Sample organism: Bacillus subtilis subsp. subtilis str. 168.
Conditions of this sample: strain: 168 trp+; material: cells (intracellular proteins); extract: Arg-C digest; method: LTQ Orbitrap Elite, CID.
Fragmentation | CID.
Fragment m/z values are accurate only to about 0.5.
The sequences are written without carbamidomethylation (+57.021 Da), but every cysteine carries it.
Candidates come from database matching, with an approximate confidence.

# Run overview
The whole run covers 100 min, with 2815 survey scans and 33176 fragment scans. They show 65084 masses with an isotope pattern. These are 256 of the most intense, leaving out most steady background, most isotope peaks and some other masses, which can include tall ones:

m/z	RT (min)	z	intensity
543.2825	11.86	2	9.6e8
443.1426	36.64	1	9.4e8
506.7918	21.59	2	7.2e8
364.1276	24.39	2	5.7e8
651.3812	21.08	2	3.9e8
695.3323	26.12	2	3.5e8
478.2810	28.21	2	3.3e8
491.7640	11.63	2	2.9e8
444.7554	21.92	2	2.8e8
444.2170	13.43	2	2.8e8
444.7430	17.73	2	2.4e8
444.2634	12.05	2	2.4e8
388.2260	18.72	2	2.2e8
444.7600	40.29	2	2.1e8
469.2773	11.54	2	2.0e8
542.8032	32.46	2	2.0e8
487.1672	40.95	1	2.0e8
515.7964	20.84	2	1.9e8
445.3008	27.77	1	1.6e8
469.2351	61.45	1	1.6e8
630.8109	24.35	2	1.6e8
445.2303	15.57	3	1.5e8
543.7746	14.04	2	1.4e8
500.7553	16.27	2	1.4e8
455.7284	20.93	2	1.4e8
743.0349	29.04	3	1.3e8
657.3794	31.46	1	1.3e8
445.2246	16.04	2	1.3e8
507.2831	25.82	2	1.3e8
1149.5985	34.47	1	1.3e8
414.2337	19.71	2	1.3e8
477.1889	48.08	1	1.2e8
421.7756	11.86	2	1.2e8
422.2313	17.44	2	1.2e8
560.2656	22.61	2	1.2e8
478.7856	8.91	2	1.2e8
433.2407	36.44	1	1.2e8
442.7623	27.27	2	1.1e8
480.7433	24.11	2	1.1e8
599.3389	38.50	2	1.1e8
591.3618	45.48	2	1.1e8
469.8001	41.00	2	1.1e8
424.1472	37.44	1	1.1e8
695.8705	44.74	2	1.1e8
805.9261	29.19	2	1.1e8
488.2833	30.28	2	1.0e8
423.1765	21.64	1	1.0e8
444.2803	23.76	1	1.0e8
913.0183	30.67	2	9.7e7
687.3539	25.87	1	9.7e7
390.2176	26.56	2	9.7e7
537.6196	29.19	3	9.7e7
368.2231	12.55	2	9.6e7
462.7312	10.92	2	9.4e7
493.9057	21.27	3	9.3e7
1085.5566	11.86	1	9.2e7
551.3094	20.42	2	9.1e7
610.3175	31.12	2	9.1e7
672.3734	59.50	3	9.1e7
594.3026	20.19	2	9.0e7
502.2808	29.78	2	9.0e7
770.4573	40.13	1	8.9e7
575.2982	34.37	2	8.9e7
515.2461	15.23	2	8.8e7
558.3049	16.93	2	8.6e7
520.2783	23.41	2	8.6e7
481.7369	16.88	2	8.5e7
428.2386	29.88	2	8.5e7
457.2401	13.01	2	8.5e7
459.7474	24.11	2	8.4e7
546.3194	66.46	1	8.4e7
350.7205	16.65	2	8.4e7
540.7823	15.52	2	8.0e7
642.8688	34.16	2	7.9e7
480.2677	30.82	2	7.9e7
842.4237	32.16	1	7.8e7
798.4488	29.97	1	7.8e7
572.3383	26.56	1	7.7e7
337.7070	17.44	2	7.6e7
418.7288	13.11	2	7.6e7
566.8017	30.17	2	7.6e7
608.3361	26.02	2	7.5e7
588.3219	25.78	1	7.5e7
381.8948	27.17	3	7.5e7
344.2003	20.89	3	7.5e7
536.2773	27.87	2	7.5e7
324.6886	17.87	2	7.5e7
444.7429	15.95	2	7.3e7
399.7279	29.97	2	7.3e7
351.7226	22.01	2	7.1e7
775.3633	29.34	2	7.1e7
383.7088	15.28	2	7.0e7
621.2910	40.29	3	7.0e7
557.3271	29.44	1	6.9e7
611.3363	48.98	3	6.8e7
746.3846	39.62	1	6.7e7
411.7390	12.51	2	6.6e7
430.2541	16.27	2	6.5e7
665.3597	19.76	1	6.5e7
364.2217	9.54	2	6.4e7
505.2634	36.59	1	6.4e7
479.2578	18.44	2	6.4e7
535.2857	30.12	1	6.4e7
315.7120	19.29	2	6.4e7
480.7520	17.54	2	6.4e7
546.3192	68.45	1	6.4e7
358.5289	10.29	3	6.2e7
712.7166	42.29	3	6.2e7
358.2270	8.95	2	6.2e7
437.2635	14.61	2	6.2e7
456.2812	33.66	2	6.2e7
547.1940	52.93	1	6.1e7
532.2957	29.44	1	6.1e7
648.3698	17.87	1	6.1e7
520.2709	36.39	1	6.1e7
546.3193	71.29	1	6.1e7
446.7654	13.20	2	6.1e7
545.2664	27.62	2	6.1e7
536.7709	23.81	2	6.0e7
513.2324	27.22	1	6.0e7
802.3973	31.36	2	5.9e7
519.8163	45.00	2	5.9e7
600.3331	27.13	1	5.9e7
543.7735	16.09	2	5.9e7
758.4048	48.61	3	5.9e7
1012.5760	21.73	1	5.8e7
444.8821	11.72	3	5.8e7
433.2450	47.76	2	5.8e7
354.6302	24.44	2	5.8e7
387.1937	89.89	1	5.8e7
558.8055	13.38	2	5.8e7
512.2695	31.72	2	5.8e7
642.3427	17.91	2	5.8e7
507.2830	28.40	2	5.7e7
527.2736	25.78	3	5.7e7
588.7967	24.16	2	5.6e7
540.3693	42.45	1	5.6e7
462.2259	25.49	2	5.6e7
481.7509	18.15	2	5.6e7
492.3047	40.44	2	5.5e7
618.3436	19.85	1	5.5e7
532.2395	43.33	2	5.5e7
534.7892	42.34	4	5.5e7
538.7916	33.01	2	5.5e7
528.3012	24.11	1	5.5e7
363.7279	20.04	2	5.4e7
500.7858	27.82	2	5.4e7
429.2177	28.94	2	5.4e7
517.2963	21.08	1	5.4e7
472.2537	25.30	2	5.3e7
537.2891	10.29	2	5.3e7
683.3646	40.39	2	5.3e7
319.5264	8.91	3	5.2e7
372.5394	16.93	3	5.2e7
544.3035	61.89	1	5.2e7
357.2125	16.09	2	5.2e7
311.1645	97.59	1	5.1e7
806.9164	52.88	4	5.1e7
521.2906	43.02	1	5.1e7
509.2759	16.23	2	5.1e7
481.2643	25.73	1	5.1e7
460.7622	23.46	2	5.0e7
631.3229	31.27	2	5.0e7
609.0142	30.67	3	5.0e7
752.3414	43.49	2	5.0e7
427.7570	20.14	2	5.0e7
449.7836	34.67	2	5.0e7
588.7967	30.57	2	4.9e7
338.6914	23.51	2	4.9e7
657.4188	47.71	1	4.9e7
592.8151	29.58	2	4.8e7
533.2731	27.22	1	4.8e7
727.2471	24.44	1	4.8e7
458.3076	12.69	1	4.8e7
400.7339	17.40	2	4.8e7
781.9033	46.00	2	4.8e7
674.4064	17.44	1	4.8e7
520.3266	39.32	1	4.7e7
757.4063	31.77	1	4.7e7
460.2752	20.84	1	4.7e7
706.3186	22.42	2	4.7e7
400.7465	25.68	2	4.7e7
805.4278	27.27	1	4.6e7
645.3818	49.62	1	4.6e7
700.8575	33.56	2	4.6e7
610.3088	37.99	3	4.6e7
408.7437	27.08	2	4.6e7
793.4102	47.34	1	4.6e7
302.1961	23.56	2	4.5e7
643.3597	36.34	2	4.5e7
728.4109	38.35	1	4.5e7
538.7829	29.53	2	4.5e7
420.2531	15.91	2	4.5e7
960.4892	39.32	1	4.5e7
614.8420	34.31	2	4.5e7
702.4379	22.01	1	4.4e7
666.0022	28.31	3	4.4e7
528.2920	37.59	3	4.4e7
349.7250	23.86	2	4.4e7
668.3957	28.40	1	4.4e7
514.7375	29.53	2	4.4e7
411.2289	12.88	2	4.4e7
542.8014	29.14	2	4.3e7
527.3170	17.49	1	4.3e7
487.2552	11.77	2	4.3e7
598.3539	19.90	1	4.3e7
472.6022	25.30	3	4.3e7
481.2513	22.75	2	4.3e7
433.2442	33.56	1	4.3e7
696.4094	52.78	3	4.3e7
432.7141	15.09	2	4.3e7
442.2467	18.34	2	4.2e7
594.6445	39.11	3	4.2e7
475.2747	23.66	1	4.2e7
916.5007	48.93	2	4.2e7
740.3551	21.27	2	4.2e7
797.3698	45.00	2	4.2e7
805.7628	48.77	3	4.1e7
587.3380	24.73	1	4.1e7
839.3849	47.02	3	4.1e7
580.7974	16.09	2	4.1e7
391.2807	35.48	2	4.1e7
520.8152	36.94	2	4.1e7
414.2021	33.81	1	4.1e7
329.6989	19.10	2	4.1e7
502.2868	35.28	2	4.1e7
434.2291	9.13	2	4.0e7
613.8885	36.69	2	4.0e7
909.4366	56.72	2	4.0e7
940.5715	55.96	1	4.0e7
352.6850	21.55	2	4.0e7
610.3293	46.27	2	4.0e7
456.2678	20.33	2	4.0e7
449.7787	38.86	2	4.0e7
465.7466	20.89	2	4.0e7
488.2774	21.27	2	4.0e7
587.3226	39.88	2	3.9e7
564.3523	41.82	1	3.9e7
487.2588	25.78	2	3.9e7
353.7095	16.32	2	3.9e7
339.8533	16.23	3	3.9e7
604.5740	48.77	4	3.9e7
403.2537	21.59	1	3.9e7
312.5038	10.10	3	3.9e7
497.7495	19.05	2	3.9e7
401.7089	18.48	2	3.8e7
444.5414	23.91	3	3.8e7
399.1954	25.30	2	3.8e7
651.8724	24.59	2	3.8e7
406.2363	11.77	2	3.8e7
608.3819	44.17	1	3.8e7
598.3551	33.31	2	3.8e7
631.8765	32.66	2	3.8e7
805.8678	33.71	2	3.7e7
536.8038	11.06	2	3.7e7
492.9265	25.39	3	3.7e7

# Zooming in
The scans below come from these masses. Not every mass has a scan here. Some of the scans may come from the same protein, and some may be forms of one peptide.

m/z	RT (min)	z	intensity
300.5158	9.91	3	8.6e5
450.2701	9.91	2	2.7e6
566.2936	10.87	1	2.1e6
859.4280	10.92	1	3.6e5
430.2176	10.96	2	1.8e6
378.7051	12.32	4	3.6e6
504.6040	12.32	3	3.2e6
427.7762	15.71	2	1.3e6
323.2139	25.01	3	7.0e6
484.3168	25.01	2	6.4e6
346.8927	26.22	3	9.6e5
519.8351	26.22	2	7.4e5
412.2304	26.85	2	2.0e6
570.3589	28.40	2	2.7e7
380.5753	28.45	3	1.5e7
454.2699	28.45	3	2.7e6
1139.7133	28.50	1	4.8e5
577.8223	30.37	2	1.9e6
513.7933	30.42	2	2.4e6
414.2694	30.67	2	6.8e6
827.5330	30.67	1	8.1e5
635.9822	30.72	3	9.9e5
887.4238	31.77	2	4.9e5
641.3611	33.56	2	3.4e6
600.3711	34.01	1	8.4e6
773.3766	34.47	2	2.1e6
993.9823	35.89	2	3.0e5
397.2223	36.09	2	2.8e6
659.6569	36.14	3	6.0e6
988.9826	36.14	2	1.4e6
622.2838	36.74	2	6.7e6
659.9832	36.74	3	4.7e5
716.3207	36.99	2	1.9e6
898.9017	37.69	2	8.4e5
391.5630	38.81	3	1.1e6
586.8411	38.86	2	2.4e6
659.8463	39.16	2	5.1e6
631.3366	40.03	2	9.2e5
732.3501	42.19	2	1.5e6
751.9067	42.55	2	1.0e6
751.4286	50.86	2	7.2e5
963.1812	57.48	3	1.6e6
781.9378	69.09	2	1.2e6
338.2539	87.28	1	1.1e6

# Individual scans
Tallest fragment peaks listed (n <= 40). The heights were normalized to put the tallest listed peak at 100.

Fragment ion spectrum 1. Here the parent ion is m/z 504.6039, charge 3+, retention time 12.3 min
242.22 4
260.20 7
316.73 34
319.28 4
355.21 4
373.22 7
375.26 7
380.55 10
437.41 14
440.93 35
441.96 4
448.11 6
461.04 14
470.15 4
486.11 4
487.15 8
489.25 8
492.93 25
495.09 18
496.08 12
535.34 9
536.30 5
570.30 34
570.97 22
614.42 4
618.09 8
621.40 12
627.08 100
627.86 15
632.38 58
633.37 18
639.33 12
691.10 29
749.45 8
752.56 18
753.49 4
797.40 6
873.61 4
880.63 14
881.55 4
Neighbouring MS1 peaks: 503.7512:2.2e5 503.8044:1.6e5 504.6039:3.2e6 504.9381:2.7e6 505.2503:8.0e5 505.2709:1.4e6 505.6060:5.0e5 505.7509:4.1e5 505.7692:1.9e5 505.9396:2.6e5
Peak annotations: 319.28 [y(3)] | 448.11 [y(4)] | 535.34 [y(5)] | 632.38 [y(6)] | 316.73 [y(6)++] | 873.61 [y(8)] | 437.41 [y(8)++] | 570.30 [y(10)++] | 627.08 [y(11)++] | 691.10 [y(12)++] | 461.04 [y(12)+++] | 260.20 [b(2)] | 373.22 [b(3)] | 639.33 [b(5)] | 752.56 [b(6)] | 880.63 [b(7)] | 440.93 [b(7)++] | 614.42 [y(6)-H2O] | 492.93 [y(9)-H2O++] | 618.09 [y(11)-H2O++] | 242.22 [b(2)-H2O] | 355.21 [b(3)-H2O] | 621.40 [b(5)-H2O] | 380.55 [y(7)++ or y(10)+++] | 633.37 [y(6) isotope] | 753.49 [b(6) isotope] | 881.55 [b(7) isotope]
Likeliest peptide: MKLHELKPSEGSR (prob. 99%)
Protein: Large ribosomal subunit protein uL15 (rplO, P19946)

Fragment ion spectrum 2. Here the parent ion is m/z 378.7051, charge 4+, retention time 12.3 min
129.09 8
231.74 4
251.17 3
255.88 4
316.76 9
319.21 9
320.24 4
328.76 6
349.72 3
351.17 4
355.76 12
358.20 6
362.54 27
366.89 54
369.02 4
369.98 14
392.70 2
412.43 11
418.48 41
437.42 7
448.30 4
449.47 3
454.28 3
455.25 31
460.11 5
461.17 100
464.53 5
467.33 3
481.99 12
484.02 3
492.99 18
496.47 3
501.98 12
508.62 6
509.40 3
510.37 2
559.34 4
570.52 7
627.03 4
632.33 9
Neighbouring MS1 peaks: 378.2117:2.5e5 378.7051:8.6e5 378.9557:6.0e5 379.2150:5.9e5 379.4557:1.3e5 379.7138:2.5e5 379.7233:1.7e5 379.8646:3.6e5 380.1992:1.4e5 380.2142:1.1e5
Same neutral mass as scan 1, in a different charge state and at about the same time. The peaks in common include scan 1's y(3), y(4), y(6), y(6)++, y(8)++, y(10)++, y(11)++ and y(12)+++.
Peak annotations: 319.21 [y(3)] | 448.30 [y(4)] | 632.33 [y(6)] | 316.76 [y(6)++] | 437.42 [y(8)++] | 501.98 [y(9)++] | 570.52 [y(10)++] | 627.03 [y(11)++] | 418.48 [y(11)+++] | 461.17 [y(12)+++] | 355.76 [b(9)+++] | 492.99 [y(9)-H2O++]
Likeliest peptide: MKLHELKPSEGSR (prob. 99%)
Protein: Large ribosomal subunit protein uL15 (rplO, P19946)

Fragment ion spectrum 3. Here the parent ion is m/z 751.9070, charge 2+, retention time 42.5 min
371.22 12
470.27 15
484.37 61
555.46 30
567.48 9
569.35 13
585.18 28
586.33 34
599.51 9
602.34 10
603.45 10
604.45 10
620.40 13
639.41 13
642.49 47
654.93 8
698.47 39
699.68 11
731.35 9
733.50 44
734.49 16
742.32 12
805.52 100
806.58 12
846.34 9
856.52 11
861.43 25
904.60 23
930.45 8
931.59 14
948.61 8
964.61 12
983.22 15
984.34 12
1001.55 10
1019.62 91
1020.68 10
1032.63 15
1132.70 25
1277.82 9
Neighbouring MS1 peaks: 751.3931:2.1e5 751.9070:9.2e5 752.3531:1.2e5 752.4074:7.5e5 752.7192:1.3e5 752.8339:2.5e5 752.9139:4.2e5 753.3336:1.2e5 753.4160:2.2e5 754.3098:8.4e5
Peak annotations: 555.46 [y(5)] | 642.49 [y(6)] | 805.52 [y(7)] | 904.60 [y(8)] | 1019.62 [y(9)] | 1132.70 [y(10)] | 371.22 [b(4)] | 599.51 [b(6)] | 698.47 [b(7)] | 861.43 [b(8)] | 948.61 [b(9)] | 930.45 [b(9)-H2O] | 1001.55 [b(10)-H2O] | 484.37 [y(4) or b(5)] | 806.58 [y(7) isotope] | 1020.68 [y(9) isotope]
Likeliest peptide: IAGEIDVYSAPVLR (prob. 99%)
Protein: Anti-sigma-B factor antagonist (rsbV, P17903)

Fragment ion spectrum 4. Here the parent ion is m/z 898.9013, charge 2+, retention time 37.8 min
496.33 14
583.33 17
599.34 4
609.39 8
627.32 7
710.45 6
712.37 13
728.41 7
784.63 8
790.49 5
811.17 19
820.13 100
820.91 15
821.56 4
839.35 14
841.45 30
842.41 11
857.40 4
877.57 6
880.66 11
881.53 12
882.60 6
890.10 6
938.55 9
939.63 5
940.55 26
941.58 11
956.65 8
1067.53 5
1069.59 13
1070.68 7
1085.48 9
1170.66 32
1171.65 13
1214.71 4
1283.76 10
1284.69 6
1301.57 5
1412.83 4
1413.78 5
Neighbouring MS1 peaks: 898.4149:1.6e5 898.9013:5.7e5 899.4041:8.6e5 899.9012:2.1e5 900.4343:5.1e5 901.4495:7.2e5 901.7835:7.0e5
Peak annotations: 496.33 [y(4)] | 583.33 [y(5)] | 712.37 [y(6)] | 841.45 [y(7)] | 940.55 [y(8)] | 1069.59 [y(9)] | 1170.66 [y(10)] | 1283.76 [y(11)] | 1412.83 [y(12)] | 820.13 [y(14)++] | 627.32 [b(6)] | 728.41 [b(7)] | 857.40 [b(8)] | 956.65 [b(9)] | 1085.48 [b(10)] | 1214.71 [b(11)] | 1301.57 [b(12)] | 811.17 [y(14)-H2O++] | 609.39 [b(6)-H2O] | 710.45 [b(7)-H2O] | 938.55 [b(9)-H2O] | 1067.53 [b(10)-H2O] | 599.34 [a(6)] | 890.10 [parent-H2O++] | 842.41 [y(7) isotope] | 939.63 [b(9)-H2O isotope] | 941.58 [y(8) isotope] | 1070.68 [y(9) isotope] | 1171.65 [y(10) isotope] | 1284.69 [y(11) isotope] | 1413.78 [y(12) isotope]
Likeliest peptide: GTPEEITEVEESYTGR (prob. 90%)
Protein: UvrABC system protein A (uvrA, O34863)

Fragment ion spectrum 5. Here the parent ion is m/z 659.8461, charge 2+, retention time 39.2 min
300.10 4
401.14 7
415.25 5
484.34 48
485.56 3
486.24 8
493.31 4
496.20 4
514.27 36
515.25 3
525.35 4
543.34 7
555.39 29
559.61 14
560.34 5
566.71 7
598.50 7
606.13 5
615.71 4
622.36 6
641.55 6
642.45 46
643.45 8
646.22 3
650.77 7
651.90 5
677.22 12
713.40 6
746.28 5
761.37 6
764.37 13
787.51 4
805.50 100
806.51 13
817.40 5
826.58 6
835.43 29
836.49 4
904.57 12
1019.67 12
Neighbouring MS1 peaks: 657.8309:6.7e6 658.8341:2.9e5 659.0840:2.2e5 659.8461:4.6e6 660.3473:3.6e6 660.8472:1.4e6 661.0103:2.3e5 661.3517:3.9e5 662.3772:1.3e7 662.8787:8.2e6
Relative to scan 3, the neutral mass is about 184.12 Da lighter. The peaks in common include that scan's y(5), y(6), y(7), y(8) and y(9). Shifted by that mass: scan 3's b(6) to 415.25 (b(4) here), b(7) to 514.27 (b(5) here), b(8) to 677.22 (b(6) here), b(9) to 764.37 (b(7) here).
Peak annotations: 484.34 [y(4)] | 555.39 [y(5)] | 642.45 [y(6)] | 805.50 [y(7)] | 904.57 [y(8)] | 1019.67 [y(9)] | 300.10 [b(3)] | 415.25 [b(4)] | 514.27 [b(5)] | 677.22 [b(6)] | 764.37 [b(7)] | 835.43 [b(8)] | 787.51 [y(7)-H2O] | 496.20 [b(5)-H2O] | 746.28 [b(7)-H2O] | 817.40 [b(8)-H2O] | 486.24 [a(5)] | 515.25 [b(5) isotope] | 643.45 [y(6) isotope] | 806.51 [y(7) isotope] | 836.49 [b(8) isotope]
Likeliest peptide: GEIDVYSAPVLR (prob. 90%)
Protein: Anti-sigma-B factor antagonist (rsbV, P17903)

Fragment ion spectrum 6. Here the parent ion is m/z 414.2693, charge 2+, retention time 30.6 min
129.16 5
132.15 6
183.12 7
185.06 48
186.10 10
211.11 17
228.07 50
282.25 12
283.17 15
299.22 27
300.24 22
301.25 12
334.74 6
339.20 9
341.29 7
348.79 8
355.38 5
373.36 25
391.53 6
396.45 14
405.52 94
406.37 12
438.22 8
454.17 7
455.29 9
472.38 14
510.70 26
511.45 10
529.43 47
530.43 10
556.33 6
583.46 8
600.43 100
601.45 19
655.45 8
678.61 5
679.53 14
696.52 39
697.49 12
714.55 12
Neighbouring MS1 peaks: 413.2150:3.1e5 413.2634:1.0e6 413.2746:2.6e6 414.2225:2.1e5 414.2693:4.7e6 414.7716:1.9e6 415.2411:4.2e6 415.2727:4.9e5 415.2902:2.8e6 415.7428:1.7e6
Peak annotations: 132.15 [y(1)] | 373.36 [y(3)] | 472.38 [y(4)] | 529.43 [y(5)] | 600.43 [y(6)] | 714.55 [y(7)] | 228.07 [b(2)] | 299.22 [b(3)] | 455.29 [b(5)] | 696.52 [b(7)] | 355.38 [y(3)-H2O] | 211.11 [b(2)-NH3] | 282.25 [b(3)-NH3] | 339.20 [b(4)-NH3] | 438.22 [b(5)-NH3] | 678.61 [b(7)-H2O] | 679.53 [b(7)-NH3] | 583.46 [b(6) or y(6)-NH3] | 405.52 [parent-H2O++] | 530.43 [y(5) isotope] | 601.45 [y(6) isotope]
Likeliest peptide: LNAGVKIL (prob. 99%)
Protein: Large ribosomal subunit protein uL15 (rplO, P19946)

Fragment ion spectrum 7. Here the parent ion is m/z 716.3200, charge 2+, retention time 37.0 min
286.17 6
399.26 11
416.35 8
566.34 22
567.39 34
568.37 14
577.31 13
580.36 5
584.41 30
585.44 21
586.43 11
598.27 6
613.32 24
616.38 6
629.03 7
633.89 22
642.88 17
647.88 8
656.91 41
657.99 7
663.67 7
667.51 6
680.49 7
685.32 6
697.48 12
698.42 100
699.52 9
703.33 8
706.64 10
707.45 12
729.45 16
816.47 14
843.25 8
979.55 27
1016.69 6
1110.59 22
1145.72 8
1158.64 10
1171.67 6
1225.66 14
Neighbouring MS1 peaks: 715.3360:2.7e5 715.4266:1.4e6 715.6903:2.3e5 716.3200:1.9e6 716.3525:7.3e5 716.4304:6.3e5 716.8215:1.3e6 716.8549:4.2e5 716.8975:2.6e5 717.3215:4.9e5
Peak annotations: 616.38 [y(5)] | 703.33 [y(6)] | 1158.64 [y(10)] | 729.45 [b(6)] | 816.47 [b(7)] | 979.55 [b(8)] | 1110.59 [b(9)] | 1225.66 [b(10)] | 656.91 [b(11)++] | 598.27 [y(5)-H2O] | 685.32 [y(6)-H2O] | 613.32 [b(5)-NH3] | 647.88 [b(11)-H2O++] | 707.45 [parent-H2O++]
Likeliest peptide: ICLKDVSYMDST (prob. 90%)
Protein: Anti-sigma-B factor antagonist (rsbV, P17903)

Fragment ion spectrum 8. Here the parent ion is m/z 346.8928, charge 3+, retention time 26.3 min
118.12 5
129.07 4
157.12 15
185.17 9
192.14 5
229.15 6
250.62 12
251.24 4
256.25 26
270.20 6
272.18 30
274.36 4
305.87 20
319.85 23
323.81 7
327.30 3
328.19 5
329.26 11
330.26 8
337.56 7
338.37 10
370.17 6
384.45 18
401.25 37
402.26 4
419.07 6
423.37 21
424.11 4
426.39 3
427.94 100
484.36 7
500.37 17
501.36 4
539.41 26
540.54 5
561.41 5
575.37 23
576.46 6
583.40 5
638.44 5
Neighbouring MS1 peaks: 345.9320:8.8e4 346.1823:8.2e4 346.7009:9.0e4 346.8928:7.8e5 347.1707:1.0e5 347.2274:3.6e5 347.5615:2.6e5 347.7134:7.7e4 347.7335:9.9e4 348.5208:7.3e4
Peak annotations: 272.18 [y(2)] | 401.25 [y(3)] | 500.37 [y(4)] | 250.62 [y(4)++] | 427.94 [y(7)++] | 484.36 [y(8)++] | 185.17 [b(2)] | 426.39 [b(4)] | 539.41 [b(5)] | 270.20 [b(5)++] | 638.44 [b(6)] | 319.85 [b(6)++] | 384.45 [b(7)++] | 402.26 [y(3) isotope] | 501.36 [y(4) isotope] | 540.54 [b(5) isotope]
Likeliest peptide: AIKLIVEPR (prob. 99%)
Protein: Stage V sporulation protein S (spoVS, P45693)

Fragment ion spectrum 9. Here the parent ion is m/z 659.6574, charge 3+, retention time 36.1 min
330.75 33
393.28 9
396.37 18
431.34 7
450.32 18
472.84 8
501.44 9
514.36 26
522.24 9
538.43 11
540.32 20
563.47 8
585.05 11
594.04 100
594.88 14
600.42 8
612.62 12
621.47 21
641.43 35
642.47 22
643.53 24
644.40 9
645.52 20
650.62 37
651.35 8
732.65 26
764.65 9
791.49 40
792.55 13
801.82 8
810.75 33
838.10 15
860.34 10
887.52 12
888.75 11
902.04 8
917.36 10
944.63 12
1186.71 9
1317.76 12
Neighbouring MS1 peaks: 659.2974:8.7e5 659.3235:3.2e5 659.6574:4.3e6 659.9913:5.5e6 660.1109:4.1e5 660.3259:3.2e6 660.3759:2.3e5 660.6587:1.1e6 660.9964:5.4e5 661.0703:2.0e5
Peak annotations: 450.32 [y(3)] | 563.47 [y(4)] | 330.75 [y(5)++] | 791.49 [y(6)] | 396.37 [y(6)++] | 732.65 [y(13)++] | 810.75 [y(14)++] | 860.34 [y(15)++] | 917.36 [y(17)++] | 514.36 [b(6)] | 944.63 [b(10)] | 472.84 [b(10)++] | 501.44 [b(11)++] | 1186.71 [b(13)] | 594.04 [b(13)++] | 1317.76 [b(14)] | 764.65 [b(16)++] | 838.10 [b(17)++] | 902.04 [b(18)++] | 651.35 [b(8)-NH3] | 585.05 [b(13)-H2O++] | 650.62 [b(14)-H2O++] | 792.55 [y(6) isotope]
Likeliest peptide: SGGGVRPGFEGGQMPLFQR (prob. 99%)
Protein: Large ribosomal subunit protein uL15 (rplO, P19946)

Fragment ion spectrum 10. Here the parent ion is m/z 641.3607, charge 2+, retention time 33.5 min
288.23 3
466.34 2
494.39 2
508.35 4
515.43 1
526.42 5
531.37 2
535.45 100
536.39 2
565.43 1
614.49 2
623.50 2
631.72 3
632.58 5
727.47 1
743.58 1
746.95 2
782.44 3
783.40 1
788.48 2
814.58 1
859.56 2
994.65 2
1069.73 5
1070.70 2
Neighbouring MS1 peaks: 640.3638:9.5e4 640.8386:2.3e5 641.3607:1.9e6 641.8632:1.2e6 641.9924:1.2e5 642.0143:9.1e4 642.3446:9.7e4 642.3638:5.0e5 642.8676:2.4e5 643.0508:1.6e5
Peak annotations: 288.23 [y(2)] | 531.37 [y(5)] | 788.48 [y(7)] | 859.56 [y(8)] | 1069.73 [y(10)] | 535.45 [y(10)++] | 494.39 [b(5)] | 623.50 [b(6)] | 994.65 [b(10)] | 526.42 [y(10)-H2O++] | 632.58 [parent-H2O++] | 1070.70 [y(10) isotope]
Likeliest peptide: LVPLAEQGADLR (prob. 99%)
Protein: Anti-sigma-B factor antagonist (rsbV, P17903)

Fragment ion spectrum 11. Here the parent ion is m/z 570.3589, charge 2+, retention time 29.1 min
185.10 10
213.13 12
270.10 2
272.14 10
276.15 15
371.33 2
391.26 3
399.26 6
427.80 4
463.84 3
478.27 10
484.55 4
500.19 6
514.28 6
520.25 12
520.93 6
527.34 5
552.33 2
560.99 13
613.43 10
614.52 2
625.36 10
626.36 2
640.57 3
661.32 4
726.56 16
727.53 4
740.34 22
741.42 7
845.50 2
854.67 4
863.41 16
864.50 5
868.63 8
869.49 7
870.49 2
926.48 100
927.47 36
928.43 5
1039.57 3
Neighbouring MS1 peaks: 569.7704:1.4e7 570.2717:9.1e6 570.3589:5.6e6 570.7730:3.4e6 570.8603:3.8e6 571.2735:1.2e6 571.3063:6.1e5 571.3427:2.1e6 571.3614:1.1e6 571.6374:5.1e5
Against scan 8, this peptide measures about 101.05 Da heavier. The peaks in common include scan 8's y(2), y(4), y(7)++ and y(8)++. Shifted by that mass: scan 8's b(4) to 527.34 (b(5) here), b(5) to 640.57 (b(6) here).
Peak annotations: 272.14 [y(2)] | 500.19 [y(4)] | 613.43 [y(5)] | 726.56 [y(6)] | 854.67 [y(7)] | 427.80 [y(7)++] | 484.55 [y(8)++] | 520.25 [y(9)++] | 527.34 [b(5)] | 640.57 [b(6)] | 868.63 [b(8)] | 614.52 [y(5) isotope] | 727.53 [y(6) isotope]
Likeliest peptide: TAIKLIVEPR (prob. 99%)
Protein: Stage V sporulation protein S (spoVS, P45693)

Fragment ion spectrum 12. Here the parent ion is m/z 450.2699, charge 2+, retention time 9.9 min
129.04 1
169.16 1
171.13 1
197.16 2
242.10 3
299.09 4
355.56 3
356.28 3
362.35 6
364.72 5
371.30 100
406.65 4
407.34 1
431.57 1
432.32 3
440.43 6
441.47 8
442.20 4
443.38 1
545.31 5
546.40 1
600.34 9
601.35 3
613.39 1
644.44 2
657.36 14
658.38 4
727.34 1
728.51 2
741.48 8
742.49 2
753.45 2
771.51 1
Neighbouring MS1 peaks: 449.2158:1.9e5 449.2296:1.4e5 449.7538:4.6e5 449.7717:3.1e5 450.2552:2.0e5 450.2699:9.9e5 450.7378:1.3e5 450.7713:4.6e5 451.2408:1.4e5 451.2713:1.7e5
Peak annotations: 432.32 [y(3)] | 545.31 [y(4)] | 741.48 [y(6)] | 371.30 [y(6)++] | 753.45 [b(7)] | 362.35 [y(6)-H2O++] | 441.47 [parent-H2O++] | 546.40 [y(4) isotope] | 742.49 [y(6) isotope]
Likeliest peptide: SAPVLREK (prob. 99%)
Protein: Anti-sigma-B factor antagonist (rsbV, P17903)

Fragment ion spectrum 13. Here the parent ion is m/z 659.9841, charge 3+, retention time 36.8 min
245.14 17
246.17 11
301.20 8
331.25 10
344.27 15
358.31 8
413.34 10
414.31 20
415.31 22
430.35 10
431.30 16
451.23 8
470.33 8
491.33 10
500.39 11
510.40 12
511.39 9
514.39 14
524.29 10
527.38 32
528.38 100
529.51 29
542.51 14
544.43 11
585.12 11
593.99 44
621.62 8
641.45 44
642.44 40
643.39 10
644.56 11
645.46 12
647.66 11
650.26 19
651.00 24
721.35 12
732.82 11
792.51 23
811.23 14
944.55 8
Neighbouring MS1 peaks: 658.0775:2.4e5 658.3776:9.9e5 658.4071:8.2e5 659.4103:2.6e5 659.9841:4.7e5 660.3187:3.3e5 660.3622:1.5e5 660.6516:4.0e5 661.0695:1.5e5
Compared with scan 9, the neutral mass is about 0.98 Da heavier. Recurring here: that scan's b(6), b(10), b(13)++, y(13)++ and y(14)++.
Peak annotations: 451.23 [y(3)] | 331.25 [y(5)++] | 792.51 [y(6)] | 732.82 [y(13)++] | 811.23 [y(14)++] | 358.31 [b(5)] | 514.39 [b(6)] | 944.55 [b(10)] | 593.99 [b(13)++] | 650.26 [b(8)-H2O or b(14)-H2O++]
Likeliest peptide: SGGGVRPGFEGGQMPLFQ(+0.98)R (prob. 60%)
Protein: Large ribosomal subunit protein uL15 (rplO, P19946), if the peptide is right

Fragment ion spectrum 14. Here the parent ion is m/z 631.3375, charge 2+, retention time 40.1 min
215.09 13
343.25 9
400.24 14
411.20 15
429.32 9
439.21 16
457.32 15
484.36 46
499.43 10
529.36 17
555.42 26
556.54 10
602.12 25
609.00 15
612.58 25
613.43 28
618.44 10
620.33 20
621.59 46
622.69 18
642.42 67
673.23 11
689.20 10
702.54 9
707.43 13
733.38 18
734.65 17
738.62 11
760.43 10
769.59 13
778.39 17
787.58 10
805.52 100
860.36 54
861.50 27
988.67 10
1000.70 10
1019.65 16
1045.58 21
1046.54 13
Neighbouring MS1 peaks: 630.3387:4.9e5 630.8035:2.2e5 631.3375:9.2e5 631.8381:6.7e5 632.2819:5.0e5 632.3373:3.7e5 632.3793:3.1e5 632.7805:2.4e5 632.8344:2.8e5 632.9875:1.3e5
Compared with scan 5, this peptide measures about 57.02 Da lighter. Shared peaks include that scan's y(4), y(5), y(6), y(7) and y(9). Shifted by that mass: scan 5's b(5) to 457.32 (b(4) here), b(6) to 620.33 (b(5) here), b(7) to 707.43 (b(6) here), b(8) to 778.39 (b(7) here).
Peak annotations: 484.36 [y(4)] | 555.42 [y(5)] | 642.42 [y(6)] | 805.52 [y(7)] | 1019.65 [y(9)] | 457.32 [b(4)] | 620.33 [b(5)] | 707.43 [b(6)] | 778.39 [b(7)] | 439.21 [b(4)-H2O] | 760.43 [b(7)-H2O] | 215.09 [a(2)] | 429.32 [a(4)] | 556.54 [y(5) isotope]
Likeliest peptide: EIDVYSAPVLR (prob. 99%)
Protein: Anti-sigma-B factor antagonist (rsbV, P17903)

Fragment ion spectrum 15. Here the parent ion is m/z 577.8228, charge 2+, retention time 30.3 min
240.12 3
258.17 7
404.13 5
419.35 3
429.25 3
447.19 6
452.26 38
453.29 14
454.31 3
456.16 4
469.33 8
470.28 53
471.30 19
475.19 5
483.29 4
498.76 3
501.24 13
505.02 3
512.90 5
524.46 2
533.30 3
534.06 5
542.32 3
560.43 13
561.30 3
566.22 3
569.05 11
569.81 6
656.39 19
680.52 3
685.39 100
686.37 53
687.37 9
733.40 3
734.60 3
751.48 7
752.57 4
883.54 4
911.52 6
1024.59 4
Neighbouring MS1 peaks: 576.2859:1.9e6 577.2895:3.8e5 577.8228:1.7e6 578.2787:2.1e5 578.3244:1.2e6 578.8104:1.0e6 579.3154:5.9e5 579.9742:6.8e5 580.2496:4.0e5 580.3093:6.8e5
Peak annotations: 404.13 [y(4)] | 475.19 [y(5)] | 685.39 [y(7)] | 258.17 [b(2)] | 470.28 [b(4)] | 680.52 [b(6)] | 751.48 [b(7)] | 240.12 [b(2)-H2O] | 452.26 [b(4)-H2O] | 733.40 [b(7)-H2O] | 569.05 [parent-H2O++] | 471.30 [b(4) isotope] | 686.37 [y(7) isotope] | 752.57 [b(7) isotope]
Likeliest peptide: EKLVPLAEQGA (prob. 99%)
Protein: Anti-sigma-B factor antagonist (rsbV, P17903)

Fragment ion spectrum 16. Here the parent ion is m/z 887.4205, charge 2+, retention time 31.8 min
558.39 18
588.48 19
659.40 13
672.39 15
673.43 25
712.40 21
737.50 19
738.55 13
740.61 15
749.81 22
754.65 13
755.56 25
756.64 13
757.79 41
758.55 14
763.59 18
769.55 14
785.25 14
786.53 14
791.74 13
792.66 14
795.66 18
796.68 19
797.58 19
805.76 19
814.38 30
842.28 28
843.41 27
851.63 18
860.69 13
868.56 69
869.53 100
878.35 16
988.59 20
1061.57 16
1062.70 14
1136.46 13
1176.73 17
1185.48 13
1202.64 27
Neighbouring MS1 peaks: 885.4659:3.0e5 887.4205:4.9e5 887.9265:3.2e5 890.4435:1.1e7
Peak annotations: 988.59 [y(8)] | 1202.64 [y(10)] | 786.53 [b(7)] | 757.79 [b(13)++] | 814.38 [b(14)++] | 659.40 [a(6)] | 878.35 [parent-H2O++]
Likeliest peptide: MNINVDVKQNENDIQ (prob. 55%)
Protein: Anti-sigma-B factor antagonist (rsbV, P17903), if the peptide is right

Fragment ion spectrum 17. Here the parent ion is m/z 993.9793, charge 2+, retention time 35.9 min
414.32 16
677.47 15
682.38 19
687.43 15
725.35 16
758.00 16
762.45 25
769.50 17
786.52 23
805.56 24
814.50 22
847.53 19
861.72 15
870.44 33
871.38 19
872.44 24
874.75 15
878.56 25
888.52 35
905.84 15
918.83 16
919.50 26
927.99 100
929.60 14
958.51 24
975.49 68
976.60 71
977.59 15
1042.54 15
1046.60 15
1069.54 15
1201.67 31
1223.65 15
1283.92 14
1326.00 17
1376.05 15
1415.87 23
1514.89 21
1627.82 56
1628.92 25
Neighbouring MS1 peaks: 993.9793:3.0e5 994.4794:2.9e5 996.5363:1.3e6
Peak annotations: 1201.67 [y(10)] | 1415.87 [y(12)] | 1514.89 [y(13)] | 1628.92 [y(14)] | 687.43 [b(6)] | 786.52 [b(7)] | 1042.54 [b(9)] | 1627.82 [b(14)] | 878.56 [b(15)++] | 927.99 [b(16)++] | 769.50 [b(7)-NH3] | 758.00 [y(13)++ or b(13)++] | 814.50 [y(7)-NH3 or b(14)++]
Likeliest peptide: MNINVDVKQNENDIQVN (prob. 98%)
Protein: Anti-sigma-B factor antagonist (rsbV, P17903)

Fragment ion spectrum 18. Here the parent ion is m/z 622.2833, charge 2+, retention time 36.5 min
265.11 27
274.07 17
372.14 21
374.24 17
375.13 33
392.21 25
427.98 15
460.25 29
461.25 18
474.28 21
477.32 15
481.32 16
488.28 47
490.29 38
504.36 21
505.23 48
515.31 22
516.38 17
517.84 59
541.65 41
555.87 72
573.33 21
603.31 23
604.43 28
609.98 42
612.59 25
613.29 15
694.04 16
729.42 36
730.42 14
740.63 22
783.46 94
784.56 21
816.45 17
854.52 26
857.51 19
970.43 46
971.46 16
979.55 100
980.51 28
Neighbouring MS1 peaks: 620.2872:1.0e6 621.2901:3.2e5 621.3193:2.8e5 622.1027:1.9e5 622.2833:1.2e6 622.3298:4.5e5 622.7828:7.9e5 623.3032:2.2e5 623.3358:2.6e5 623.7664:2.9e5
Relative to scan 7, the neutral mass is about 188.07 Da lighter. The peaks in common include that scan's b(7) and b(8). Moved by the same mass: scan 7's y(10) to 970.43 (y(8) here).
Peak annotations: 265.11 [y(2)] | 857.51 [y(7)] | 970.43 [y(8)] | 274.07 [b(2)] | 515.31 [b(4)] | 816.45 [b(7)] | 979.55 [b(8)] | 490.29 [b(8)++] | 555.87 [b(9)++] | 729.42 [b(6) or y(6)] | 971.46 [y(8) isotope] | 980.51 [b(8) isotope]
Likeliest peptide: ICLKDVSYMD (prob. 99%)
Protein: Anti-sigma-B factor antagonist (rsbV, P17903)

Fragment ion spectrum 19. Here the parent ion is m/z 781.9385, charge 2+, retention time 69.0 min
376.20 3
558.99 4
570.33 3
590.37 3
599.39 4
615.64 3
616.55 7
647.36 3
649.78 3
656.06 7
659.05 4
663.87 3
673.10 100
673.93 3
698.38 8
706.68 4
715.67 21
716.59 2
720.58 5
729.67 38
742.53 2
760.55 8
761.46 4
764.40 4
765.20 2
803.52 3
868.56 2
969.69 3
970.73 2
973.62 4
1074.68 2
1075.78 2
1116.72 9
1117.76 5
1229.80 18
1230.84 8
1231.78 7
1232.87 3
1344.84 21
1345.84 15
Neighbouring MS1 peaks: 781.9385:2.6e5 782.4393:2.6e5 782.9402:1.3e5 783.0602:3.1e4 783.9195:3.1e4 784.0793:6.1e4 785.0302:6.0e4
Peak annotations: 803.52 [y(7)] | 973.62 [y(9)] | 1074.68 [y(10)] | 376.20 [b(3)] | 590.37 [b(5)] | 647.36 [b(6)] | 760.55 [b(7)] | 1116.72 [b(10)] | 1229.80 [b(11)] | 1344.84 [b(12)] | 673.10 [b(12)++] | 729.67 [b(13)++] | 742.53 [b(7)-H2O] | 761.46 [b(7) isotope] | 1117.76 [b(10) isotope] | 1230.84 [b(11) isotope] | 1345.84 [b(12) isotope]
Likeliest peptide: LFDITGLKDIIDIS (prob. 99%)
Protein: Anti-sigma-B factor antagonist (rsbV, P17903)

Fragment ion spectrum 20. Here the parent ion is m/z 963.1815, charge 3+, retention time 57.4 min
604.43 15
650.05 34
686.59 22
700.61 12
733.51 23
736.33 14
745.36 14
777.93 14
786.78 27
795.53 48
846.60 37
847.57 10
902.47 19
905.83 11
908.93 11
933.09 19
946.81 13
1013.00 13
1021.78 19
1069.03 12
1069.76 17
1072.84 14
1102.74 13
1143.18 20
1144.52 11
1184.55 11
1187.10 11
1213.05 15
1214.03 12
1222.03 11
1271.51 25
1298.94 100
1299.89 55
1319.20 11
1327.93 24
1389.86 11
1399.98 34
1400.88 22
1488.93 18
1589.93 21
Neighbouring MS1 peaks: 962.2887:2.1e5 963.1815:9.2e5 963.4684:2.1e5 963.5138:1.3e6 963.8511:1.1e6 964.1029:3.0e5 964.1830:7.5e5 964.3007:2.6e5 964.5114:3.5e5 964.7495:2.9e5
Peak annotations: 604.43 [y(6)] | 733.51 [y(7)] | 846.60 [y(8)] | 1072.84 [y(10)] | 1298.94 [y(12)] | 650.05 [y(12)++] | 1399.98 [y(13)] | 700.61 [y(13)++] | 902.47 [b(8)] | 1102.74 [b(10)] | 1389.86 [b(13)] | 1488.93 [b(14)] | 745.36 [b(14)++] | 1589.93 [b(15)] | 795.53 [b(15)++] | 908.93 [b(17)++] | 1021.78 [b(19)++] | 1222.03 [b(23)++] | 1271.51 [b(24)++] | 1327.93 [b(25)++] | 686.59 [b(13)-H2O++] | 847.57 [y(8) isotope] | 1299.89 [y(12) isotope] | 1400.88 [y(13) isotope]
Likeliest peptide: NLDKLNGFAEGTEVTPELLLETGVISK (prob. 90%)
Protein: Large ribosomal subunit protein uL15 (rplO, P19946)

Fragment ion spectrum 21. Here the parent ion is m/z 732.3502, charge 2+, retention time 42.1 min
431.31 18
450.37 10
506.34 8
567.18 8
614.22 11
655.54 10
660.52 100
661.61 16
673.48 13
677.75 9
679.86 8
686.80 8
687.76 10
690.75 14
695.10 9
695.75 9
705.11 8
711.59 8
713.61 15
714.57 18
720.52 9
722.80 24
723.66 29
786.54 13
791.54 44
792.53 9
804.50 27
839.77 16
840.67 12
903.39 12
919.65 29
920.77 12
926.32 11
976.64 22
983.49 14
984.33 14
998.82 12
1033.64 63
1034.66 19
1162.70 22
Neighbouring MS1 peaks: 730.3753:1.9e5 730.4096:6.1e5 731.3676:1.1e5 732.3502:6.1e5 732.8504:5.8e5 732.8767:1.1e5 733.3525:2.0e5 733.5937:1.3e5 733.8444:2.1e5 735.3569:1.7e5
Relative to scan 9, the neutral mass is about 513.26 Da lighter. Recurring here: that scan's y(3) and y(6). Shifted by that mass: scan 9's b(10) to 431.31 (b(4) here), b(13) to 673.48 (b(7) here), b(14) to 804.50 (b(8) here).
Peak annotations: 450.37 [y(3)] | 660.52 [y(5)] | 791.54 [y(6)] | 919.65 [y(7)] | 976.64 [y(8)] | 1033.64 [y(9)] | 1162.70 [y(10)] | 431.31 [b(4)] | 673.48 [b(7)] | 804.50 [b(8)] | 786.54 [b(8)-H2O] | 655.54 [y(11)++ or b(7)-H2O] | 723.66 [parent-H2O++] | 661.61 [y(5) isotope] | 792.53 [y(6) isotope] | 920.77 [y(7) isotope] | 1034.66 [y(9) isotope]
Likeliest peptide: PGFEGGQMPLFQR (prob. 90%)
Protein: Large ribosomal subunit protein uL15 (rplO, P19946)

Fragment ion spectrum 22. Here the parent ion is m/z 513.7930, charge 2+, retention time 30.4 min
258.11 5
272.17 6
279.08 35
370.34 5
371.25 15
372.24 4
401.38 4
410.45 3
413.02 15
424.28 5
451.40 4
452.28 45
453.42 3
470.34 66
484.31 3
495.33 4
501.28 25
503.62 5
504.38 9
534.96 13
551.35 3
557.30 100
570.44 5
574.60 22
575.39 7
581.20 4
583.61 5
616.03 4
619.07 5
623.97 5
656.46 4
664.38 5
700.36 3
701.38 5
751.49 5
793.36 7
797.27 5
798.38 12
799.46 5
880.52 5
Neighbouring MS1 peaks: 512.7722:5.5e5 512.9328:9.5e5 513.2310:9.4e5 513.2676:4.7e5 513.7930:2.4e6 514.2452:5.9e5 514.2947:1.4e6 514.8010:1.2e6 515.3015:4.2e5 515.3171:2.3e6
Peak annotations: 557.30 [y(5)] | 656.46 [y(6)] | 371.25 [b(3)] | 470.34 [b(4)] | 452.28 [b(4)-H2O] | 372.24 [b(3) isotope]
Likeliest peptide: EKLVPLAEQ (prob. 98%)
Protein: Anti-sigma-B factor antagonist (rsbV, P17903)

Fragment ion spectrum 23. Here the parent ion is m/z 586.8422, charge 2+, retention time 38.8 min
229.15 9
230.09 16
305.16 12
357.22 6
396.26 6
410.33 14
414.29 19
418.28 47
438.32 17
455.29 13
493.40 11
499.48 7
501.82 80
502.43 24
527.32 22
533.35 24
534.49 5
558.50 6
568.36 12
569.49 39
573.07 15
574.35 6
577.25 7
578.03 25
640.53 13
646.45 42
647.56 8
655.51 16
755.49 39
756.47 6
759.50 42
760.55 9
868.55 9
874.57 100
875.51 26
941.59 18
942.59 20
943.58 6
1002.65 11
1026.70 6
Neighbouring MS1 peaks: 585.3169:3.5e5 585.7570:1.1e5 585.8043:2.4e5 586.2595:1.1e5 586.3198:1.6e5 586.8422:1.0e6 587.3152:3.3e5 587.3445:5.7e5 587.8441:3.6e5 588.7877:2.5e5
Peak annotations: 305.16 [y(3)] | 418.28 [y(4)] | 533.35 [y(5)] | 646.45 [y(6)] | 759.50 [y(7)] | 874.57 [y(8)] | 1002.65 [y(9)] | 501.82 [y(9)++] | 558.50 [y(10)++] | 414.29 [b(4)] | 527.32 [b(5)] | 640.53 [b(6)] | 755.49 [b(7)] | 868.55 [b(8)] | 1026.70 [b(10)] | 396.26 [b(4)-H2O] | 499.48 [a(5)] | 578.03 [parent-H2O++] | 534.49 [y(5) isotope] | 647.56 [y(6) isotope] | 756.47 [b(7) isotope] | 760.55 [y(7) isotope] | 875.51 [y(8) isotope]
Likeliest peptide: GLKDIIDISAK (prob. 99%)
Protein: Anti-sigma-B factor antagonist (rsbV, P17903)

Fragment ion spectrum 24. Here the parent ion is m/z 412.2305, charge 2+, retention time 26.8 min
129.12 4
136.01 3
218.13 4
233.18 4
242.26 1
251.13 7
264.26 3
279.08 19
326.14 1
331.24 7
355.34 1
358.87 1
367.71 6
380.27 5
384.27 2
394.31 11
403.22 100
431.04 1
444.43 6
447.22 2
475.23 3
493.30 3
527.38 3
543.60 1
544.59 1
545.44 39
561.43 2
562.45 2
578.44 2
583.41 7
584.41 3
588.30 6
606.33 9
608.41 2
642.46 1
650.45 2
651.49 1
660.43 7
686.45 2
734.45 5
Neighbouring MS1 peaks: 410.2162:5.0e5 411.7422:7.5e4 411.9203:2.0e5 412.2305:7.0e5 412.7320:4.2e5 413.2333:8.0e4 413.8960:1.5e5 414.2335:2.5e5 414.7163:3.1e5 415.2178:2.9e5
Peak annotations: 218.13 [y(2)] | 331.24 [y(3)] | 444.43 [y(4)] | 545.44 [y(5)] | 279.08 [b(2)] | 380.27 [b(3)] | 493.30 [b(4)] | 606.33 [b(5)] | 129.12 [y(1)-H2O] | 527.38 [y(5)-H2O] | 475.23 [b(4)-H2O] | 588.30 [b(5)-H2O] | 251.13 [a(2)] | 578.44 [a(5)] | 403.22 [parent-H2O++] | 136.01 [imm(Y)]
Likeliest peptide: DYTILAK (prob. 95%)
Protein: PTS transporter subunit EIIB (P5658_26880, A0AC62A484)

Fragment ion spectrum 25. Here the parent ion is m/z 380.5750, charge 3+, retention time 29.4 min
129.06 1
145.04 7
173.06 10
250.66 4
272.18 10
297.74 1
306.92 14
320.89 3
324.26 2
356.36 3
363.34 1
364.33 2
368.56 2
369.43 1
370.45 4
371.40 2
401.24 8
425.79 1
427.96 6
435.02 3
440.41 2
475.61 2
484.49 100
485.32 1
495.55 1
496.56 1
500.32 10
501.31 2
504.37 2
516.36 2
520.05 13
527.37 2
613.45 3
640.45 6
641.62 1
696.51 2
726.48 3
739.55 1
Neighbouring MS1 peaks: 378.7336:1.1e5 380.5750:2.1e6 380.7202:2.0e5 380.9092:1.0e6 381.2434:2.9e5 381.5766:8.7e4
Same neutral mass as scan 11, in a different charge state and at about the same time. The peaks in common include that scan's b(6), y(2), y(4), y(5), y(6), y(7)++, y(8)++ and y(9)++.
Peak annotations: 272.18 [y(2)] | 401.24 [y(3)] | 500.32 [y(4)] | 250.66 [y(4)++] | 613.45 [y(5)] | 306.92 [y(5)++] | 726.48 [y(6)] | 427.96 [y(7)++] | 484.49 [y(8)++] | 520.05 [y(9)++] | 173.06 [b(2)] | 527.37 [b(5)] | 640.45 [b(6)] | 320.89 [b(6)++] | 739.55 [b(7)] | 370.45 [b(7)++] | 435.02 [b(8)++] | 145.04 [a(2)] | 501.31 [y(4) isotope] | 641.62 [b(6) isotope]
Likeliest peptide: TAIKLIVEPR (prob. 99%)
Protein: Stage V sporulation protein S (spoVS, P45693)

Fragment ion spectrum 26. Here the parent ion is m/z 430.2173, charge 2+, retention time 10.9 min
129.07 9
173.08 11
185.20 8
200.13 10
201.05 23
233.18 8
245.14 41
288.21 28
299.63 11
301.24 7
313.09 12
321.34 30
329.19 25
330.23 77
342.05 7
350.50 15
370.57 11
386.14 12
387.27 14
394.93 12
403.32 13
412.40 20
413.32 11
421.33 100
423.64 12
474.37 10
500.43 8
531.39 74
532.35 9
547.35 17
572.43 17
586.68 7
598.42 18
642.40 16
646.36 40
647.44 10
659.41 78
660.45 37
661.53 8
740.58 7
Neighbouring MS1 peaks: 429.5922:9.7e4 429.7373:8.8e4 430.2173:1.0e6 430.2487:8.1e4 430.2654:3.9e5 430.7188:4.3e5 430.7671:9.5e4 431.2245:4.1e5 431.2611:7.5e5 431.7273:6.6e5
Relative to scan 10, this peptide measures about 422.29 Da lighter. The peaks in common include scan 10's y(2) and y(5). Shifted by that mass: that scan's b(6) to 201.05 (b(2) here), b(10) to 572.43 (b(6) here).
Peak annotations: 288.21 [y(2)] | 403.32 [y(3)] | 474.37 [y(4)] | 531.39 [y(5)] | 659.41 [y(6)] | 330.23 [y(6)++] | 394.93 [y(7)++] | 201.05 [b(2)] | 329.19 [b(3)] | 386.14 [b(4)] | 572.43 [b(6)] | 642.40 [y(6)-NH3] | 173.08 [a(2)] | 301.24 [a(3)] | 421.33 [parent-H2O++] | 532.35 [y(5) isotope] | 660.45 [y(6) isotope]
Likeliest peptide: AEQGADLR (prob. 99%)
Protein: Anti-sigma-B factor antagonist (rsbV, P17903)

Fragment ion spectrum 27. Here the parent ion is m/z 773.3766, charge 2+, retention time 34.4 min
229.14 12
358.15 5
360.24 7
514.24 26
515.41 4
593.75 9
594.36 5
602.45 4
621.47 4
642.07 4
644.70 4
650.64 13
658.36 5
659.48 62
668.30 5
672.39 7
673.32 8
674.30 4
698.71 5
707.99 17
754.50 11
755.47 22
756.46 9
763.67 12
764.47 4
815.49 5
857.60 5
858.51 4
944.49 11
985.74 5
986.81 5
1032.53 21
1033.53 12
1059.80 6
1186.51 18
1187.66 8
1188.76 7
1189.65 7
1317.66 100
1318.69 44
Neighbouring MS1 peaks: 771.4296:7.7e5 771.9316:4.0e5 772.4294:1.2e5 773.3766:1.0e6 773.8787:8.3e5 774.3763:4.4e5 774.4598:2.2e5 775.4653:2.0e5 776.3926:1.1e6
Against scan 9, this peptide measures about 431.21 Da lighter. The peaks in common include that scan's b(6), b(10), b(13), b(13)++ and b(14). Moved by the same mass: that scan's y(6) to 360.24 (y(3) here).
Peak annotations: 229.14 [y(2)] | 360.24 [y(3)] | 602.45 [y(6)] | 1032.53 [y(10)] | 358.15 [b(5)] | 514.24 [b(6)] | 668.30 [b(8)] | 815.49 [b(9)] | 944.49 [b(10)] | 1186.51 [b(13)] | 593.75 [b(13)++] | 1317.66 [b(14)] | 659.48 [b(14)++] | 707.99 [b(15)++] | 594.36 [b(7)-NH3] | 515.41 [b(6) isotope] | 1033.53 [y(10) isotope] | 1187.66 [b(13) isotope] | 1318.69 [b(14) isotope]
Likeliest peptide: SGGGVRPGFEGGQMPL (prob. 99%)
Protein: Large ribosomal subunit protein uL15 (rplO, P19946)

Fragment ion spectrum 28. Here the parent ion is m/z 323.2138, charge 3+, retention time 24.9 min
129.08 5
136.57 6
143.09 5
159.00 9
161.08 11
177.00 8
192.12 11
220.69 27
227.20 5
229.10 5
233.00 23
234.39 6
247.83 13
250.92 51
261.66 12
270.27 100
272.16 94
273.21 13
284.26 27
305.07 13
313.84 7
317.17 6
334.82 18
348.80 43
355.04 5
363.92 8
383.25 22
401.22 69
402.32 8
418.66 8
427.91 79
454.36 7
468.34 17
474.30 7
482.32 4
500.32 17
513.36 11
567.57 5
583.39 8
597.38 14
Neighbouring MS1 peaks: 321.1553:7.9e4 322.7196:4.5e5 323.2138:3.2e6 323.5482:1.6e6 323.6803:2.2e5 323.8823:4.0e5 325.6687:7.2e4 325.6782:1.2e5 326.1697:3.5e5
Against scan 8, this peptide measures about 71.04 Da lighter. Shared peaks include scan 8's y(2), y(3), y(4), y(4)++ and y(7)++. Shifted by that mass, divided by the ion's charge: scan 8's b(5) to 468.34 (b(4) here), b(6) to 567.57 (b(5) here), b(6)++ to 284.26 (b(5)++ here), b(7)++ to 348.80 (b(6)++ here).
Peak annotations: 272.16 [y(2)] | 136.57 [y(2)++] | 401.22 [y(3)] | 500.32 [y(4)] | 250.92 [y(4)++] | 363.92 [y(6)++] | 427.91 [y(7)++] | 468.34 [b(4)] | 567.57 [b(5)] | 284.26 [b(5)++] | 348.80 [b(6)++] | 383.25 [y(3)-H2O] | 482.32 [y(4)-H2O] | 402.32 [y(3) isotope]
Likeliest peptide: IKLIVEPR (prob. 99%)
Protein: Stage V sporulation protein S (spoVS, P45693)

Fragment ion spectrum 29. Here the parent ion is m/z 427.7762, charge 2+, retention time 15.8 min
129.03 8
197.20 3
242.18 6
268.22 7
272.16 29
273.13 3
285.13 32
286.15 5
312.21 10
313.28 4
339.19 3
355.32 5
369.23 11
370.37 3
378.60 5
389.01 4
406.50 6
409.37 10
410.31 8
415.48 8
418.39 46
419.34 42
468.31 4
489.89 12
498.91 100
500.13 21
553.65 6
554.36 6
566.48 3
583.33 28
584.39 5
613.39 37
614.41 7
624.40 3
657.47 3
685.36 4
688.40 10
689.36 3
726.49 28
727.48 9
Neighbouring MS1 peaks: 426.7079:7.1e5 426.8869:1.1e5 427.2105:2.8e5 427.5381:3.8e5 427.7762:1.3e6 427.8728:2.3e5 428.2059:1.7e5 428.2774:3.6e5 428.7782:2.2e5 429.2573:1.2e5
Against scan 8, this peptide measures about 184.12 Da lighter. Recurring here: that scan's y(2). Moved by the same mass: scan 8's b(4) to 242.18 (b(2) here), b(5) to 355.32 (b(3) here).
Peak annotations: 272.16 [y(2)] | 613.39 [y(5)] | 726.49 [y(6)] | 242.18 [b(2)] | 355.32 [b(3)] | 583.33 [b(5)] | 566.48 [b(5)-NH3] | 418.39 [parent-H2O++] | 584.39 [b(5) isotope] | 614.41 [y(5) isotope] | 727.48 [y(6) isotope]
Likeliest peptide: KLIVEPR (prob. 95%)
Protein: Stage V sporulation protein S (spoVS, P45693)

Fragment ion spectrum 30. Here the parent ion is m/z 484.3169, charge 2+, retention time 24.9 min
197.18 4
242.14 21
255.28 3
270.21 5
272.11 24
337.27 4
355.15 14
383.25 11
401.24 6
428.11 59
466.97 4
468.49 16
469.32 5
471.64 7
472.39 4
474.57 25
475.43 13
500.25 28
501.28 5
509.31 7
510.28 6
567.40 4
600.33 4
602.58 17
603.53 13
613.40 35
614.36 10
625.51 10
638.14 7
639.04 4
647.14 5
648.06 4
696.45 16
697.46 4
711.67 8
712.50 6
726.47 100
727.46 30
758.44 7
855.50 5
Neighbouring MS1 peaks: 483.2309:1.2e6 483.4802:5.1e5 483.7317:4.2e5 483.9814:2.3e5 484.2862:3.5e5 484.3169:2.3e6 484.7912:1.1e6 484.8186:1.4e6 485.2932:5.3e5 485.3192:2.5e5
The same neutral mass as scan 28, at another charge and at about the same time. Shared peaks include that scan's b(4), b(5), y(2), y(3), y(4) and y(7)++.
Peak annotations: 272.11 [y(2)] | 401.24 [y(3)] | 500.25 [y(4)] | 613.40 [y(5)] | 726.47 [y(6)] | 428.11 [y(7)++] | 242.14 [b(2)] | 355.15 [b(3)] | 468.49 [b(4)] | 567.40 [b(5)] | 696.45 [b(6)] | 383.25 [y(3)-H2O] | 337.27 [b(3)-H2O] | 469.32 [b(4) isotope] | 501.28 [y(4) isotope] | 614.36 [y(5) isotope] | 697.46 [b(6) isotope] | 727.46 [y(6) isotope]
Likeliest peptide: IKLIVEPR (prob. 99%)
Protein: Stage V sporulation protein S (spoVS, P45693)

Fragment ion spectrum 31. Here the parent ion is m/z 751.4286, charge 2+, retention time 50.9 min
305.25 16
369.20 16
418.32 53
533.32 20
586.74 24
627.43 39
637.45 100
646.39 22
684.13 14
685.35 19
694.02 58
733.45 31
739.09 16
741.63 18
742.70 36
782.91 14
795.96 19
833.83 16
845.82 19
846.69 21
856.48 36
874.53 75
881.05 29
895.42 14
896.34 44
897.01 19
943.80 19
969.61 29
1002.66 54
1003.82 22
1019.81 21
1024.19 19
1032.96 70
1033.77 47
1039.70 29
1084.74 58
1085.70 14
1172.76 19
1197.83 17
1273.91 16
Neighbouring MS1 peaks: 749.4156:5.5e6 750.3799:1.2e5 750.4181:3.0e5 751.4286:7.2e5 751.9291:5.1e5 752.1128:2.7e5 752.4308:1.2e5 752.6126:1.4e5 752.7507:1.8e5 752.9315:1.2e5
Relative to scan 23, this peptide measures about 329.17 Da heavier. Recurring here: that scan's y(3), y(4), y(5), y(6), y(8) and y(9). Moved by the same mass: that scan's b(5) to 856.48 (b(8) here), b(6) to 969.61 (b(9) here), b(7) to 1084.74 (b(10) here), b(8) to 1197.83 (b(11) here).
Peak annotations: 305.25 [y(3)] | 418.32 [y(4)] | 533.32 [y(5)] | 646.39 [y(6)] | 874.53 [y(8)] | 1002.66 [y(9)] | 1172.76 [y(11)] | 1273.91 [y(12)] | 637.45 [y(12)++] | 694.02 [y(13)++] | 856.48 [b(8)] | 969.61 [b(9)] | 1084.74 [b(10)] | 1197.83 [b(11)] | 369.20 [b(4)-H2O] | 742.70 [parent-H2O++] | 1003.82 [y(9) isotope] | 1085.70 [b(10) isotope]
Likeliest peptide: DITGLKDIIDISAK (prob. 99%)
Protein: Anti-sigma-B factor antagonist (rsbV, P17903)

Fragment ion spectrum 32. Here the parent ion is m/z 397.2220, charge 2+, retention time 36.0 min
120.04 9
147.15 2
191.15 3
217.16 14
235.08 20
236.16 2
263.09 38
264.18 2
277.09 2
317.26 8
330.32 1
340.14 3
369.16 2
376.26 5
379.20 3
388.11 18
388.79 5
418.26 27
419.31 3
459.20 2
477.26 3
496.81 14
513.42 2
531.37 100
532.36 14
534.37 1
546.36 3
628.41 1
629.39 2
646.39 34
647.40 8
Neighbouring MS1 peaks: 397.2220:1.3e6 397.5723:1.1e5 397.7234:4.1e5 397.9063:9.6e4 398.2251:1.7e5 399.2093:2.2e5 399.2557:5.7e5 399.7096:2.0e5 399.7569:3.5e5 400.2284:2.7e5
Peak annotations: 147.15 [y(1)] | 317.26 [y(3)] | 418.26 [y(4)] | 531.37 [y(5)] | 646.39 [y(6)] | 263.09 [b(2)] | 376.26 [b(3)] | 477.26 [b(4)] | 534.37 [b(5)] | 647.40 [b(6)] | 628.41 [y(6)-H2O] | 459.20 [b(4)-H2O] | 235.08 [a(2)] | 388.11 [parent-H2O++] | 419.31 [y(4) isotope] | 532.36 [y(5) isotope]
Likeliest peptide: FDITGLK (prob. 99%)
Protein: Anti-sigma-B factor antagonist (rsbV, P17903)

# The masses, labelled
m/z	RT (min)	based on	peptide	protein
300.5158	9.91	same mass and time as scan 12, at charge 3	SAPVLREK	rsbV
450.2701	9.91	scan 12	SAPVLREK	rsbV
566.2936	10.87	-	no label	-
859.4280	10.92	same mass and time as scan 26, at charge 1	AEQGADLR	rsbV
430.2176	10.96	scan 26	AEQGADLR	rsbV
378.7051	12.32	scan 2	MKLHELKPSEGSR	rplO
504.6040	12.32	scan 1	MKLHELKPSEGSR	rplO
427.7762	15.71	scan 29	KLIVEPR	spoVS
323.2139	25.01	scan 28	IKLIVEPR	spoVS
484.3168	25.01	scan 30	IKLIVEPR	spoVS
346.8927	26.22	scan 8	AIKLIVEPR	spoVS
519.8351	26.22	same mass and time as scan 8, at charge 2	AIKLIVEPR	spoVS
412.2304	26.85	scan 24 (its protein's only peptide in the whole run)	DYTILAK	PTS transporter subunit EIIB (A0AC62A484) (rests on one peptide)
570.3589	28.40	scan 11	TAIKLIVEPR	spoVS
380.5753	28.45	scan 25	TAIKLIVEPR	spoVS
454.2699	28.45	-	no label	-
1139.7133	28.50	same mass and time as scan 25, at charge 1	TAIKLIVEPR	spoVS
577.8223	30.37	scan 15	EKLVPLAEQGA	rsbV
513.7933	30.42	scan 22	EKLVPLAEQ	rsbV
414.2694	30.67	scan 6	LNAGVKIL	rplO
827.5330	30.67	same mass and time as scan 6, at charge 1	LNAGVKIL	rplO
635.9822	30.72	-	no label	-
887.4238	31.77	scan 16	MNINVDVKQNENDIQ (uncertain)	rsbV, if the peptide is right
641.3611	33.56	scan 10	LVPLAEQGADLR	rsbV
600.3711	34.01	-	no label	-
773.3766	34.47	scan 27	SGGGVRPGFEGGQMPL	rplO
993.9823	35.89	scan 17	MNINVDVKQNENDIQVN	rsbV
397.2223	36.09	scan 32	FDITGLK	rsbV
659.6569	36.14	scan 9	SGGGVRPGFEGGQMPLFQR	rplO
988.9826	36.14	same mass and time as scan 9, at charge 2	SGGGVRPGFEGGQMPLFQR	rplO
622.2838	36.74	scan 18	ICLKDVSYMD	rsbV
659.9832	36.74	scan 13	SGGGVRPGFEGGQMPLFQ(+0.98)R (uncertain)	rplO, if the peptide is right
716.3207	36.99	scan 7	ICLKDVSYMDST	rsbV
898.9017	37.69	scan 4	GTPEEITEVEESYTGR	uvrA
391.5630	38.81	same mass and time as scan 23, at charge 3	GLKDIIDISAK	rsbV
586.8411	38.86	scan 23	GLKDIIDISAK	rsbV
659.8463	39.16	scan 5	GEIDVYSAPVLR	rsbV
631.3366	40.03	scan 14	EIDVYSAPVLR	rsbV
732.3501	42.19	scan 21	PGFEGGQMPLFQR	rplO
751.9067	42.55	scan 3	IAGEIDVYSAPVLR	rsbV
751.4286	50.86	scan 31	DITGLKDIIDISAK	rsbV
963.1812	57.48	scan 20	NLDKLNGFAEGTEVTPELLLETGVISK	rplO
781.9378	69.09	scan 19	LFDITGLKDIIDIS	rsbV
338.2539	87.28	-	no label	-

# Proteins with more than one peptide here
- Scans 1, 2, 6, 9, 20, 21 and 27: 6 peptides of Large ribosomal subunit protein uL15 (rplO, P19946). These scans cover residues 1-13, 42-60 and 78-112 of its 146 residues. Scan 13 may belong here too.
- Scans 3, 5, 7, 10, 12, 14, 15, 17, 18, 19, 22, 23, 26, 31 and 32: 15 peptides of Anti-sigma-B factor antagonist (rsbV, P17903). These scans cover residues 1-57 and 88-103 of its 109 residues. Scan 16 may belong here too.
- Scans 8, 11, 25, 28, 29 and 30: 4 peptides of Stage V sporulation protein S (spoVS, P45693). These scans cover residues 77-86 of its 86 residues.